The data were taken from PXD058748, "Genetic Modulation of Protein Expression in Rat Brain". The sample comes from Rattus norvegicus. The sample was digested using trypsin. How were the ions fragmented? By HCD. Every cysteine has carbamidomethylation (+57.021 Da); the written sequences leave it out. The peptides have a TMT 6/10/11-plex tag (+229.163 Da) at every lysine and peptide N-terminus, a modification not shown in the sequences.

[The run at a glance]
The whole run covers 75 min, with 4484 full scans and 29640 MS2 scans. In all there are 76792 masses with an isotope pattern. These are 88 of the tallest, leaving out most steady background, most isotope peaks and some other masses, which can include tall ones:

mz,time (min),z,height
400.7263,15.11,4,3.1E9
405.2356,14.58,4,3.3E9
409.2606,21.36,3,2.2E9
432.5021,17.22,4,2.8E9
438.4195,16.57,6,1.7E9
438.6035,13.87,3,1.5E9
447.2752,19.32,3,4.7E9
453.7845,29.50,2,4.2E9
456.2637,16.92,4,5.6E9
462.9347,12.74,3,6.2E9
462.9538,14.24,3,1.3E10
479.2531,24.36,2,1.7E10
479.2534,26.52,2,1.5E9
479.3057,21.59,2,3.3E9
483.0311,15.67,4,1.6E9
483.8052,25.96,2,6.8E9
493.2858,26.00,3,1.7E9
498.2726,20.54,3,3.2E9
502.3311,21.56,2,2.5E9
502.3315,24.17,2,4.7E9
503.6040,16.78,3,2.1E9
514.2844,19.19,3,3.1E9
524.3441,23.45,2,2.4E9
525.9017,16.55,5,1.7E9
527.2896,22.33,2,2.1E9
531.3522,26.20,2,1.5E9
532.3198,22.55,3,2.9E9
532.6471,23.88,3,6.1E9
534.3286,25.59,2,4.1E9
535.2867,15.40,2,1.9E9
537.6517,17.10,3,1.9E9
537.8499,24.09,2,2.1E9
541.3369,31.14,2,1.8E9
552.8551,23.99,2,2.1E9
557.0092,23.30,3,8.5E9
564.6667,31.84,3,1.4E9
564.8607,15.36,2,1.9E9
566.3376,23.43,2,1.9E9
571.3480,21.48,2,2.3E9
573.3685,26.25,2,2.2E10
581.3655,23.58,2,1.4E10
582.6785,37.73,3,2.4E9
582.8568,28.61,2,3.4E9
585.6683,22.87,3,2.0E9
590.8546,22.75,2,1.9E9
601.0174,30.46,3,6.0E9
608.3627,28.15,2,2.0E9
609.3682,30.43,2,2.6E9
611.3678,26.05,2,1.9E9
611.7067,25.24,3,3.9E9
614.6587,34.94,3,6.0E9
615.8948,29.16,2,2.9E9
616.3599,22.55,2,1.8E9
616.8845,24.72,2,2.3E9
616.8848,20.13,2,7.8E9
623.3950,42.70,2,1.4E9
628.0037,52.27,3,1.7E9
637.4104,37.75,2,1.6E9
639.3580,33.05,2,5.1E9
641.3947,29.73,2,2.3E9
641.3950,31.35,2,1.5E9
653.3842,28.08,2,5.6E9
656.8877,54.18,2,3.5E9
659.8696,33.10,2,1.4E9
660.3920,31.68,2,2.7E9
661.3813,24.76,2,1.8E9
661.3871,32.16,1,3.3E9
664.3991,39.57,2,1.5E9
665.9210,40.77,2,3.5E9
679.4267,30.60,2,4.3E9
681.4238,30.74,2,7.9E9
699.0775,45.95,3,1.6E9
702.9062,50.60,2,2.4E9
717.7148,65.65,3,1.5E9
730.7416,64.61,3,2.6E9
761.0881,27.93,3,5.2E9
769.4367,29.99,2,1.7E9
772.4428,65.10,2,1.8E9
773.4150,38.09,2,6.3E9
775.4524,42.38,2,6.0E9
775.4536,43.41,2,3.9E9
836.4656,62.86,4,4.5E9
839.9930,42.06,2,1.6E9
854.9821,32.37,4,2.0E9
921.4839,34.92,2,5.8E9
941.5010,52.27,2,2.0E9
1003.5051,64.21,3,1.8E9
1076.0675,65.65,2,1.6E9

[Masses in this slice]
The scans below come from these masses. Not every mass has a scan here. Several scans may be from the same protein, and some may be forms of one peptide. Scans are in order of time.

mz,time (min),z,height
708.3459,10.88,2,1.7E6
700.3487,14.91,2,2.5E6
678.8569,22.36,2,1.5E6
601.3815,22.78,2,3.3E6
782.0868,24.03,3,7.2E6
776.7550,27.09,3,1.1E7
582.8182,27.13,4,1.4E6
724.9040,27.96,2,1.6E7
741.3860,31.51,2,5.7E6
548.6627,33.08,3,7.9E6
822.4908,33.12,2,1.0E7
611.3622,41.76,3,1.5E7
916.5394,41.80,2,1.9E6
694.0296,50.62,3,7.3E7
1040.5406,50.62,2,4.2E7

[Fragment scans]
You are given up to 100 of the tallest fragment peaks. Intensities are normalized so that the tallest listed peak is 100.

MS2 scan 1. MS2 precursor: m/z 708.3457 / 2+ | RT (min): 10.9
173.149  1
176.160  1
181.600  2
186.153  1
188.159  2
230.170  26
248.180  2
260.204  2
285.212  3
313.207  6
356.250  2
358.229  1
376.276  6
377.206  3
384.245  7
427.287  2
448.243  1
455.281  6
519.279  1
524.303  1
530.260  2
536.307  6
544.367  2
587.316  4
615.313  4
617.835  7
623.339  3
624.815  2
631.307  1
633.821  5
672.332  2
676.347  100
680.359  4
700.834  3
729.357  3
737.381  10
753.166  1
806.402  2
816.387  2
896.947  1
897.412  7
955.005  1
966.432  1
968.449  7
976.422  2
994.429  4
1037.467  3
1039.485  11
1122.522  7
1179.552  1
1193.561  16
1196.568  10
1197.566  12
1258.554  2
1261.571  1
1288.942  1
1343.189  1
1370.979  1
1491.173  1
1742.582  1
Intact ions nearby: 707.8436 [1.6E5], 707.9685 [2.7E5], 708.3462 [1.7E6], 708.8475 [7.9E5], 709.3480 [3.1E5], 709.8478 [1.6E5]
Best candidate: M(ox)AACGGSCK (confidence 99%)
Marked peaks: 230.170 = intact tag | 376.276 = y_1 | 377.206 = b_1 | 384.245 = b_2-CH4SO | 448.243 = b_2 | 455.281 = b_3-CH4SO | 519.279 = b_3 | 536.307 = y_2 | 615.313 = b_4-CH4SO | 623.339 = y_3 | 672.332 = b_5-CH4SO | 676.347 = precursor-CH4SO++ | 680.359 = y_4 | 729.357 = b_6-CH4SO | 737.381 = y_5 | 816.387 = b_7-CH4SO | 897.412 = y_6 | 968.449 = y_7 | 976.422 = b_8-CH4SO | 1039.485 = y_8

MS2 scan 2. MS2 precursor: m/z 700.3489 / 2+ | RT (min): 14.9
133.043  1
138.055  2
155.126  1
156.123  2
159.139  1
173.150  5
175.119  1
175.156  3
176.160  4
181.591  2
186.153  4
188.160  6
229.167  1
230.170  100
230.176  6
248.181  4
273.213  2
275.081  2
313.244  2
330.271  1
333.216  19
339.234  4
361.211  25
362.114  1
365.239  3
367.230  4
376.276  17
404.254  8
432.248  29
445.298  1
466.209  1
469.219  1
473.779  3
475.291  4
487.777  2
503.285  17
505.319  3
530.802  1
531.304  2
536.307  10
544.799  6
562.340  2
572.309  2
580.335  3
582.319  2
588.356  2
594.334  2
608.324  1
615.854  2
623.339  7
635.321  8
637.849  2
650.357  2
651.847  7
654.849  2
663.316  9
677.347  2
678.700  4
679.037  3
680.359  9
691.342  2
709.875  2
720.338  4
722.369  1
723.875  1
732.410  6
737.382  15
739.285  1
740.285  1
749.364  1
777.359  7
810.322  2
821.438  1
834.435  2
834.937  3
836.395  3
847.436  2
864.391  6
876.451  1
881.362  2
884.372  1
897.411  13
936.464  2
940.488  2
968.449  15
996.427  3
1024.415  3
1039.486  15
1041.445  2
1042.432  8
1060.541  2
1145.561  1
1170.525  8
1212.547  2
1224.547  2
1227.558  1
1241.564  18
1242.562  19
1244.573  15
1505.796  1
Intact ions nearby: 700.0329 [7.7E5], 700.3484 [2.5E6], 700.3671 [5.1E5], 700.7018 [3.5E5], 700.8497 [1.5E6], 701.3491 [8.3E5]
Relative to scan 1, the neutral mass is about 15.99 Da lighter. Shared peaks include that scan's y_1, y_2, y_3, y_4, y_5, y_6, y_7 and y_8. Shifted by that mass: scan 1's b_1 to 361.211, b_2 to 432.248, b_3 to 503.285.
Best candidate: MAACGGSCK (confidence 99%)
Marked peaks: 133.043 = C(cam) immonium | 230.170 = intact tag | 275.081 = internal-CGG | 333.216 = a_1 | 361.211 = b_1 | 362.114 = internal-CGGS | 376.276 = y_1 | 404.254 = a_2 | 432.248 = b_2 | 475.291 = a_3 | 503.285 = b_3 | 536.307 = y_2 | 623.339 = y_3 | 635.321 = a_4 | 663.316 = b_4 | 680.359 = y_4 | 691.342 = precursor-H2O++ | 720.338 = b_5 | 737.382 = y_5 | 749.364 = a_6 | 777.359 = b_6 | 836.395 = a_7 | 864.391 = b_7 | 897.411 = y_6 | 968.449 = y_7 | 996.427 = a_8 | 1024.415 = b_8 | 1039.486 = y_8

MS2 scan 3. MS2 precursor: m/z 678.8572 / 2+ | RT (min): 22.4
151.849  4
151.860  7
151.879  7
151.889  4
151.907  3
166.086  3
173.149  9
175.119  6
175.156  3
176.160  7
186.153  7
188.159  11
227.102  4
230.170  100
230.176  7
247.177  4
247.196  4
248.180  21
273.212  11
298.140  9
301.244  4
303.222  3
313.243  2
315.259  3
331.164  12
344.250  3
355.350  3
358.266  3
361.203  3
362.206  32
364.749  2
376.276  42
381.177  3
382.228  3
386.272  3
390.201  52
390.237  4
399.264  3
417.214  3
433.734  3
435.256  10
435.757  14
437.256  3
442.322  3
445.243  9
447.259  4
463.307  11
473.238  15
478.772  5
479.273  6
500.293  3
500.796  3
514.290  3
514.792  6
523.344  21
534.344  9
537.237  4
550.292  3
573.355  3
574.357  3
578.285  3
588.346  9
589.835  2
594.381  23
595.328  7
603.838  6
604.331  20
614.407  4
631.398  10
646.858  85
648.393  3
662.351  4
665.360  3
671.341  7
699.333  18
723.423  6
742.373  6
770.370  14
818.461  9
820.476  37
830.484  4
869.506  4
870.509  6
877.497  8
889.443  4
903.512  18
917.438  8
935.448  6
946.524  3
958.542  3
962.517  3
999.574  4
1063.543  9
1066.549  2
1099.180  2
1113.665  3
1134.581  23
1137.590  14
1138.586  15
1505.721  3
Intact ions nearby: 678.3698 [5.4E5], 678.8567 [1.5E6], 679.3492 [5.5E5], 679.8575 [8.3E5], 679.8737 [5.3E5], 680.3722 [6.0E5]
Best candidate: CM(ox)PEAFK (confidence 99%)
Marked peaks: 230.170 = intact tag | 298.140 = internal-PEA | 358.266 = y_1-H2O | 362.206 = a_1 | 376.276 = y_1 | 390.201 = b_1 | 473.238 = b_2-CH4SO | 523.344 = y_2 | 537.237 = b_2 | 594.381 = y_3 | 646.858 = precursor-CH4SO++ | 699.333 = b_4-CH4SO | 723.423 = y_4 | 770.370 = b_5-CH4SO | 820.476 = y_5 | 903.512 = y_6-CH4SO | 917.438 = b_6-CH4SO

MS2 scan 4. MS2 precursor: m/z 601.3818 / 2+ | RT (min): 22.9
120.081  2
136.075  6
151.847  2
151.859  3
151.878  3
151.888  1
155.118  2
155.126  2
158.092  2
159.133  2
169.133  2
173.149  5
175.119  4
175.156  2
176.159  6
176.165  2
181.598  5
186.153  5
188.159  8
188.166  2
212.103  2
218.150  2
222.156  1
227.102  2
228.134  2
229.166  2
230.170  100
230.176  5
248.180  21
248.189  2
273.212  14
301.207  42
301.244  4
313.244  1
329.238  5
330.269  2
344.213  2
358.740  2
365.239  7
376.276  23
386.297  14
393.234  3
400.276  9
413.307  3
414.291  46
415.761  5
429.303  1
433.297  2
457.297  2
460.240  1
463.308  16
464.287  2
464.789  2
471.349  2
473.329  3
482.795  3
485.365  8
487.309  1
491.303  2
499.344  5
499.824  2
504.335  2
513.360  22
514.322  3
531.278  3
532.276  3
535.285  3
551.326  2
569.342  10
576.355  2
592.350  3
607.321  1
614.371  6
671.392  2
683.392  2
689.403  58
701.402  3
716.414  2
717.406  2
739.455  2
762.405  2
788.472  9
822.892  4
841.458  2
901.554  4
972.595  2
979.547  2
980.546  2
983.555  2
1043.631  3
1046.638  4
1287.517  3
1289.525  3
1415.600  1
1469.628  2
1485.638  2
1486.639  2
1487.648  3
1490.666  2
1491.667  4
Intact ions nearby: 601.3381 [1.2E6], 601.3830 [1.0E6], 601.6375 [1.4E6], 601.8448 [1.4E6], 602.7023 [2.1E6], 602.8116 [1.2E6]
Best candidate: AIVPESK (confidence 85%)
Marked peaks: 227.102 = internal-PE | 230.170 = intact tag | 273.212 = a_1 | 301.207 = b_1 | 376.276 = y_1 | 386.297 = a_2 | 414.291 = b_2 | 463.308 = y_2 | 485.365 = a_3 | 513.360 = b_3 | 592.350 = y_3 | 671.392 = y_4-H2O | 689.403 = y_4 | 739.455 = b_5 | 788.472 = y_5 | 901.554 = y_6

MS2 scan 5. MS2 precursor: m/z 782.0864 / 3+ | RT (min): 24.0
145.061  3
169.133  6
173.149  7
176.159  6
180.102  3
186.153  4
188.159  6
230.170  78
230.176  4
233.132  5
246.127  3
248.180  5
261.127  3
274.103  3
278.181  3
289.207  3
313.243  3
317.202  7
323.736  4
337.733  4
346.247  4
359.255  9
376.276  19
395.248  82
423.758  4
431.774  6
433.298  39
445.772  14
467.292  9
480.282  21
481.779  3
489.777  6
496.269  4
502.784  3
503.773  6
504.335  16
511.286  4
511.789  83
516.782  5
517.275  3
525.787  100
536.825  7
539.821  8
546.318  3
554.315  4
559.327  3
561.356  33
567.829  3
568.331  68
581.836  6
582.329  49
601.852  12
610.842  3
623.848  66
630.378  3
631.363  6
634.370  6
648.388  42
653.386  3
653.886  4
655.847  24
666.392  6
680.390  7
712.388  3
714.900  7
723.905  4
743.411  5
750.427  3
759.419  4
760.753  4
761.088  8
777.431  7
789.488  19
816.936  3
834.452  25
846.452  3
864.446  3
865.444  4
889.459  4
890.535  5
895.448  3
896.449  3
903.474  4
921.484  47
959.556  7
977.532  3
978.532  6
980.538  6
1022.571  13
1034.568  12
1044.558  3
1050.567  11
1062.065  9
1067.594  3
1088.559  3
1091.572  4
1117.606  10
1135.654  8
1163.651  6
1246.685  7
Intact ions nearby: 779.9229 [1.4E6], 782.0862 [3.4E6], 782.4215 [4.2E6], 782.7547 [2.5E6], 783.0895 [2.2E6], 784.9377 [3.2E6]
Best candidate: SKDTCIM(ox)ISGESGAGK (confidence 99%)
Marked peaks: 145.061 = internal-SG | 230.170 = intact tag | 233.132 = internal-IM(ox)-CO | 261.127 = internal-IM(ox) | 274.103 = internal-SGE | 289.207 = a_1 | 317.202 = b_1 | 337.733 = b_2++ | 376.276 = y_1 | 395.248 = b_3++ | 433.298 = y_2 | 445.772 = b_4++ | 504.335 = y_3 | 516.782 = b_5-H2O++ | 517.275 = b_5-NH3++ | 525.787 = b_5++ | 561.356 = y_4 | 582.329 = b_6++ | 630.378 = y_5-H2O | 631.363 = y_5-NH3 | 648.388 = y_5 | 655.847 = b_7++ | 712.388 = b_8++ | 759.419 = y_6-H2O | 760.753 = precursor-CH4SO+++ | 761.088 = precursor-CH4SO+++ M+1 | 777.431 = y_6 | 789.488 = b_3 | 834.452 = y_7 | 890.535 = b_4 | 903.474 = y_8-H2O | 921.484 = y_8 | 1022.571 = a_5 | 1034.568 = y_9 | 1050.567 = b_5 | 1117.606 = y_10-CH4SO | 1135.654 = a_6 | 1163.651 = b_6 | 1246.685 = b_7-CH4SO

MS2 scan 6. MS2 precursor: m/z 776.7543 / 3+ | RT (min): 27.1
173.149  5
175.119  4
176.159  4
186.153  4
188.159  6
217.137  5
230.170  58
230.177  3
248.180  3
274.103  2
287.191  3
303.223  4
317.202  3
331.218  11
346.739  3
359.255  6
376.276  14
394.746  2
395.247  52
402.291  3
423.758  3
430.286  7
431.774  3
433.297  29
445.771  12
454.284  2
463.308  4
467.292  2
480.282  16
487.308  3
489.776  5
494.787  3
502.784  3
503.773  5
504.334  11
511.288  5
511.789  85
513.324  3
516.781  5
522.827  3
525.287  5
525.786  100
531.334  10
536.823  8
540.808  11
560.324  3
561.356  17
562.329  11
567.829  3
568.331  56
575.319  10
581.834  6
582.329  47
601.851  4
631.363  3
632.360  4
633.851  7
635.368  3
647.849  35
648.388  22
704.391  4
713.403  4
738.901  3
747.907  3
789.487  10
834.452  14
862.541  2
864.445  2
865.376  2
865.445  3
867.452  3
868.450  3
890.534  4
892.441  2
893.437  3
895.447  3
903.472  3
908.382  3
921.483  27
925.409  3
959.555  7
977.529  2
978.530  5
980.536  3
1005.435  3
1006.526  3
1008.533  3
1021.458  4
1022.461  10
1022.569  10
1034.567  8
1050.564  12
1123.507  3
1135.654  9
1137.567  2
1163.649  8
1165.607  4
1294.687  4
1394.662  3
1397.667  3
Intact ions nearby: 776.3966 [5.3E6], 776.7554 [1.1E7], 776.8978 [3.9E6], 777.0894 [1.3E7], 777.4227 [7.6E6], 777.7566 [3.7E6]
Compared with scan 5, the neutral mass is about 16.00 Da lighter. Recurring here: that scan's y_1, y_2, y_3, y_4, y_5, y_7, y_8 and y_9. Moved by the same mass, divided by the ion's charge: that scan's b_7++ to 647.849, b_8++ to 704.391.
Best candidate: SKDTCIMISGESGAGK (confidence 99%)
Marked peaks: 230.170 = intact tag | 274.103 = internal-SGE | 317.202 = b_1 | 376.276 = y_1 | 395.247 = b_3++ | 433.297 = y_2 | 445.771 = b_4++ | 487.308 = y_3-NH3 | 504.334 = y_3 | 516.781 = b_5-H2O++ | 525.786 = b_5++ | 561.356 = y_4 | 582.329 = b_6++ | 631.363 = y_5-NH3 | 647.849 = b_7++ | 648.388 = y_5 | 704.391 = b_8++ | 738.901 = b_9-H2O++ | 747.907 = b_9++ | 789.487 = b_3 | 834.452 = y_7 | 862.541 = a_4 | 890.534 = b_4 | 903.472 = y_8-H2O | 921.483 = y_8 | 1006.526 = y_15++ | 1022.569 = a_5 | 1034.567 = y_9 | 1050.564 = b_5 | 1135.654 = a_6 | 1163.649 = b_6 | 1165.607 = y_10 | 1294.687 = b_7

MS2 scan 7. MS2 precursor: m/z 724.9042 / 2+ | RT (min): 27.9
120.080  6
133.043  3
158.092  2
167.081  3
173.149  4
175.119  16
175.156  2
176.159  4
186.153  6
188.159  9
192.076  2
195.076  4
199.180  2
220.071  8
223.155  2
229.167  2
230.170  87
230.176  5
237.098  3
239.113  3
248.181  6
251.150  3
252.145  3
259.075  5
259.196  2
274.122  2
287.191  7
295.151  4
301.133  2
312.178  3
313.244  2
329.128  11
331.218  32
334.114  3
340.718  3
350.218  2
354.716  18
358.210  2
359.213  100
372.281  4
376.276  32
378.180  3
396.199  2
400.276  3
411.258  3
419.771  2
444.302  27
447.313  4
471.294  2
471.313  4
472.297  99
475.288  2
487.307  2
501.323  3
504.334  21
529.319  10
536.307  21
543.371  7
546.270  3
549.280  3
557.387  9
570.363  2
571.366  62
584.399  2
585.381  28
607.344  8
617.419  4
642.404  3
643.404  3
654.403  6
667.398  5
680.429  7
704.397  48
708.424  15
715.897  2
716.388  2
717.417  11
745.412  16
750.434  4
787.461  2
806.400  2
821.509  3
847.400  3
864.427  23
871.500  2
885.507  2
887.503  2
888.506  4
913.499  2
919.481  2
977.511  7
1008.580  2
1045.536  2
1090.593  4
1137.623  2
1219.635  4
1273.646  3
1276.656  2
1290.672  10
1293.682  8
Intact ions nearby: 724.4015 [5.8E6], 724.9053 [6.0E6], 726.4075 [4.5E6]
Best candidate: ELICPACK (confidence 99%)
Marked peaks: 133.043 = C(cam) immonium | 230.170 = intact tag | 274.122 = internal-IC | 329.128 = internal-CPA | 331.218 = a_1 | 359.213 = b_1 | 376.276 = y_1 | 444.302 = a_2 | 472.297 = b_2 | 536.307 = y_2 | 557.387 = a_3 | 585.381 = b_3 | 607.344 = y_3 | 704.397 = y_4 | 715.897 = precursor-H2O++ | 716.388 = precursor-NH3++ | 717.417 = a_4 | 745.412 = b_4 | 847.400 = y_5-NH3 | 864.427 = y_5 | 885.507 = a_6 | 913.499 = b_6 | 977.511 = y_6 | 1090.593 = y_7

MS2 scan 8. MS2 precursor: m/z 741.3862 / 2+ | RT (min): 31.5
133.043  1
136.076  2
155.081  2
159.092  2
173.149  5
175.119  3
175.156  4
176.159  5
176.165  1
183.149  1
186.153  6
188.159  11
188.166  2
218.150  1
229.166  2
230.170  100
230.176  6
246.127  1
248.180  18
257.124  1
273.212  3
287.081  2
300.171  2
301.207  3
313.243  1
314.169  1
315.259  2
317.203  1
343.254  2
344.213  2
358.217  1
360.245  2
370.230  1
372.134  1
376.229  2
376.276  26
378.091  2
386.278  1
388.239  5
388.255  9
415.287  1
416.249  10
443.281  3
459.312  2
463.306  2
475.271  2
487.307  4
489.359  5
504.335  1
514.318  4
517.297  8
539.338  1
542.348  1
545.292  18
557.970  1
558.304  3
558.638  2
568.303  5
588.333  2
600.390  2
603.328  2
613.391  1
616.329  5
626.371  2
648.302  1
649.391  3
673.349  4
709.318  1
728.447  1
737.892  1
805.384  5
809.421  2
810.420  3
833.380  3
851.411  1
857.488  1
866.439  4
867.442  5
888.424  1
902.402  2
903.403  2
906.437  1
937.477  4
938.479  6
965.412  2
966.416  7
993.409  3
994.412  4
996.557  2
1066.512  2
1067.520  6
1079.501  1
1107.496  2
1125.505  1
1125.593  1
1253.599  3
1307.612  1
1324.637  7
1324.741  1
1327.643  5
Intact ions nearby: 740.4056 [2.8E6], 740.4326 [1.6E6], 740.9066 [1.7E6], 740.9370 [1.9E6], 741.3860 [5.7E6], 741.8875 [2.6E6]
Best candidate: WEAGCCLK (confidence 99%)
Marked peaks: 133.043 = C(cam) immonium | 159.092 = W immonium | 230.170 = intact tag | 376.276 = y_1 | 378.091 = internal-GCC | 388.255 = a_1 | 416.249 = b_1 | 489.359 = y_2 | 517.297 = a_2 | 545.292 = b_2 | 588.333 = a_3 | 616.329 = b_3 | 649.391 = y_3 | 673.349 = b_4 | 805.384 = a_5 | 809.421 = y_4 | 833.380 = b_5 | 866.439 = y_5 | 937.477 = y_6 | 965.412 = a_6 | 993.409 = b_6 | 1066.512 = y_7

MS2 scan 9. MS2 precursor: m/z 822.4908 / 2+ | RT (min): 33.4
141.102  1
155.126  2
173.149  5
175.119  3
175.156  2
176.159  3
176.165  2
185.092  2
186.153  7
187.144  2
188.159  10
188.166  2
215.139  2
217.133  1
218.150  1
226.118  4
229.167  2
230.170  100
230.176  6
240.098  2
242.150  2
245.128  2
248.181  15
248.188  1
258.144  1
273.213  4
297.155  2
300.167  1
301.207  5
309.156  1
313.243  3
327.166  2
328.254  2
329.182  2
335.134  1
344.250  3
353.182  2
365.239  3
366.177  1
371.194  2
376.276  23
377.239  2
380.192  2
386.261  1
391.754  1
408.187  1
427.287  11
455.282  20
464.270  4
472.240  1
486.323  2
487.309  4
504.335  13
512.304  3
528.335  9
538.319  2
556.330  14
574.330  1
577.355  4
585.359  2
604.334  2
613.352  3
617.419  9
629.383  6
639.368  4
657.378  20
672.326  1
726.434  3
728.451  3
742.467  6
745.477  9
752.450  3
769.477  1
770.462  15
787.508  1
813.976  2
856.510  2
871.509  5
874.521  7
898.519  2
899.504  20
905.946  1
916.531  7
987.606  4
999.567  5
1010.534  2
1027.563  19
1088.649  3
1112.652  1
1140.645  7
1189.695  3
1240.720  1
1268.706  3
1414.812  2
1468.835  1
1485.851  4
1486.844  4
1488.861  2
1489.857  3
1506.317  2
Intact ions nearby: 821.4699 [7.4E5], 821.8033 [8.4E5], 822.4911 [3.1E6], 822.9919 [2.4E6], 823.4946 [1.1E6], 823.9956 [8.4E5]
Best candidate: PQTTLEQLQK (confidence 90%)
Marked peaks: 187.144 = internal-TL-CO | 215.139 = internal-TL | 230.170 = intact tag | 242.150 = internal-QL | 353.182 = internal-LEQ-H2O | 371.194 = internal-LEQ | 376.276 = y_1 | 427.287 = a_2 | 455.282 = b_2 | 472.240 = internal-TLEQ | 486.323 = y_2-H2O | 487.309 = y_2-NH3 | 504.335 = y_2 | 528.335 = a_3 | 538.319 = b_3-H2O | 556.330 = b_3 | 617.419 = y_3 | 629.383 = a_4 | 639.368 = b_4-H2O | 657.378 = b_4 | 728.451 = y_4-NH3 | 742.467 = a_5 | 745.477 = y_4 | 752.450 = b_5-H2O | 770.462 = b_5 | 813.976 = precursor-NH3++ | 856.510 = y_5-H2O | 871.509 = a_6 | 874.521 = y_5 | 899.504 = b_6 | 987.606 = y_6 | 999.567 = a_7 | 1010.534 = b_7-NH3 | 1027.563 = b_7 | 1088.649 = y_7 | 1112.652 = a_8 | 1140.645 = b_8 | 1189.695 = y_8 | 1268.706 = b_9

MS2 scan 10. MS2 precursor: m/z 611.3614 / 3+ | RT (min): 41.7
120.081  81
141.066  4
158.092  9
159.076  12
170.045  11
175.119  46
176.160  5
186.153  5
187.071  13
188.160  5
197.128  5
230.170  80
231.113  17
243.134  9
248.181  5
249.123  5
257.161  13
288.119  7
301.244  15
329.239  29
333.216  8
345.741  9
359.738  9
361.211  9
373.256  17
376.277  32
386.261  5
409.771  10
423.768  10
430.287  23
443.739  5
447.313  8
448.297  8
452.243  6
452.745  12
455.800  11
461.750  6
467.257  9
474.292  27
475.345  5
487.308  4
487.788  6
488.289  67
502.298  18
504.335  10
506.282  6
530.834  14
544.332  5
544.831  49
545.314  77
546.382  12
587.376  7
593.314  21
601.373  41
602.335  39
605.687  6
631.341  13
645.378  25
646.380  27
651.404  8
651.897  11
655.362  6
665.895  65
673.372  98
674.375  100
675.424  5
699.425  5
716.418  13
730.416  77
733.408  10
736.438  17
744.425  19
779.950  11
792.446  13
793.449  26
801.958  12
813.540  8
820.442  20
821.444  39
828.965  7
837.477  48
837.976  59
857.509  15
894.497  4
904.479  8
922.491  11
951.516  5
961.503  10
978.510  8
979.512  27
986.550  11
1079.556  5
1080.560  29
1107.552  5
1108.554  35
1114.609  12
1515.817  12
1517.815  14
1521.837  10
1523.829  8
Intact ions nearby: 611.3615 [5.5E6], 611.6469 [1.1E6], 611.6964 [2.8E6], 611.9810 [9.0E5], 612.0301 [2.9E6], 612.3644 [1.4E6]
Best candidate: MKQEILEEVVR (confidence 99%)
Marked peaks: 158.092 = y_1-NH3 | 175.119 = y_1 | 230.170 = intact tag | 257.161 = y_2-NH3 | 333.216 = a_1 | 359.738 = b_2++ | 361.211 = b_1 | 373.256 = y_3 | 423.768 = b_3++ | 488.289 = b_4++ | 502.298 = y_4 | 544.831 = b_5++ | 601.373 = b_6++ | 605.687 = precursor-NH3+++ | 631.341 = y_5 | 665.895 = b_7++ | 730.416 = b_8++ | 736.438 = y_10++ | 744.425 = y_6 | 779.950 = b_9++ | 857.509 = y_7 | 986.550 = y_8 | 1114.609 = y_9

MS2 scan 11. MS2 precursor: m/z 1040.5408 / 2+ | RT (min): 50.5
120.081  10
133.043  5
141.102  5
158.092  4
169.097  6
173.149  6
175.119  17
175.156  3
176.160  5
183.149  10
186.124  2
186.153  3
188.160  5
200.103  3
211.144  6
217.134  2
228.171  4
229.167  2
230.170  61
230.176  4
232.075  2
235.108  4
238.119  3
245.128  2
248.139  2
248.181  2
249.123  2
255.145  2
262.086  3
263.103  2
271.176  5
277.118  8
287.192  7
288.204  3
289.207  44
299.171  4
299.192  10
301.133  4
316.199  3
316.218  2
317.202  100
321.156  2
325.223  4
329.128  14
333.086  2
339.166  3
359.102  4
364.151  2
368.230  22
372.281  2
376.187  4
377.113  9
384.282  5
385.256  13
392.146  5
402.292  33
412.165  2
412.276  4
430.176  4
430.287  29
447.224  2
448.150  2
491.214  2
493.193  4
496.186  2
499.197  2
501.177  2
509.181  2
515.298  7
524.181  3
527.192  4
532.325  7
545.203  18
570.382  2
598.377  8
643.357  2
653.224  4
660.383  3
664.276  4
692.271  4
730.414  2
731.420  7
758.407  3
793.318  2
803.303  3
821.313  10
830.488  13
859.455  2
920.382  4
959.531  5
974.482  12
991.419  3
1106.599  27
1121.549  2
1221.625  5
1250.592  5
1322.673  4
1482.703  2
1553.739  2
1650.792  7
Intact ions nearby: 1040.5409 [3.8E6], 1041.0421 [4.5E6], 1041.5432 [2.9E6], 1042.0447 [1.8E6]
Best candidate: SIPACTDFEVAQFPLR (confidence 99%)
Marked peaks: 120.081 = F immonium | 133.043 = C(cam) immonium | 141.102 = internal-PA-CO | 158.092 = y_1-NH3 | 169.097 = internal-PA | 175.119 = y_1 | 183.149 = internal-IP-CO | 200.103 = internal-AQ | 211.144 = internal-IP | 217.134 = internal-FP-CO | 230.170 = intact tag | 232.075 = internal-AC | 235.108 = internal-DF-CO | 245.128 = internal-FP | 249.123 = internal-FE-CO | 262.086 = internal-CT | 263.103 = internal-DF | 271.176 = y_2-NH3 | 277.118 = internal-FE | 288.204 = y_2 | 289.207 = a_1 | 299.171 = internal-VAQ | 317.202 = b_1 | 329.128 = internal-PAC | 359.102 = internal-CTD-H2O | 364.151 = internal-TDF | 368.230 = y_3-NH3 | 376.187 = internal-FEV | 377.113 = internal-CTD | 385.256 = y_3 | 392.146 = internal-DFE | 402.292 = a_2 | 412.276 = b_2-H2O | 430.176 = internal-PACT | 430.287 = b_2 | 447.224 = internal-FEVA | 448.150 = internal-ACTD | 491.214 = internal-DFEV | 493.193 = internal-TDFE | 515.298 = y_4-NH3 | 524.181 = internal-CTDF | 532.325 = y_4 | 545.203 = internal-PACTD | 570.382 = a_4 | 598.377 = b_4 | 643.357 = y_5-NH3 | 660.383 = y_5 | 692.271 = internal-PACTDF | 730.414 = a_5 | 731.420 = y_6 | 758.407 = b_5 | 830.488 = y_7 | 859.455 = b_6 | 959.531 = y_8 | 974.482 = b_7 | 1106.599 = y_9 | 1121.549 = b_8 | 1221.625 = y_10 | 1250.592 = b_9 | 1322.673 = y_11 | 1482.703 = y_12 | 1553.739 = y_13 | 1650.792 = y_14

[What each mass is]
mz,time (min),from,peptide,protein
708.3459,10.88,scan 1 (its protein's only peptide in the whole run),M(ox)AACGGSCK,Dtx3 (rests on one peptide)
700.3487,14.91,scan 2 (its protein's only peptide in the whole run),MAACGGSCK,Dtx3 (rests on one peptide)
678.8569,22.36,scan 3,CM(ox)PEAFK,Usp24
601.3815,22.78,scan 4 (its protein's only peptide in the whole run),AIVPESK,Plpp3 (rests on one peptide)
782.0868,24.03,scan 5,SKDTCIM(ox)ISGESGAGK,Myo1d
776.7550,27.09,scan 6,SKDTCIMISGESGAGK,Myo1d
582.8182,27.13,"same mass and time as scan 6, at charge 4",SKDTCIMISGESGAGK,Myo1d
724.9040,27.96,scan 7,ELICPACK,Trim36
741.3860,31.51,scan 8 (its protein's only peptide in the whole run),WEAGCCLK,Tatdn1 (rests on one peptide)
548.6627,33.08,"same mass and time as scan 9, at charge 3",PQTTLEQLQK,-
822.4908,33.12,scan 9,PQTTLEQLQK,-
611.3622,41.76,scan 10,MKQEILEEVVR,Evl
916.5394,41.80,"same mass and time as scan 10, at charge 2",MKQEILEEVVR,Evl
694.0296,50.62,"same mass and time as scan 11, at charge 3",SIPACTDFEVAQFPLR,Sparcl1
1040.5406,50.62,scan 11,SIPACTDFEVAQFPLR,Sparcl1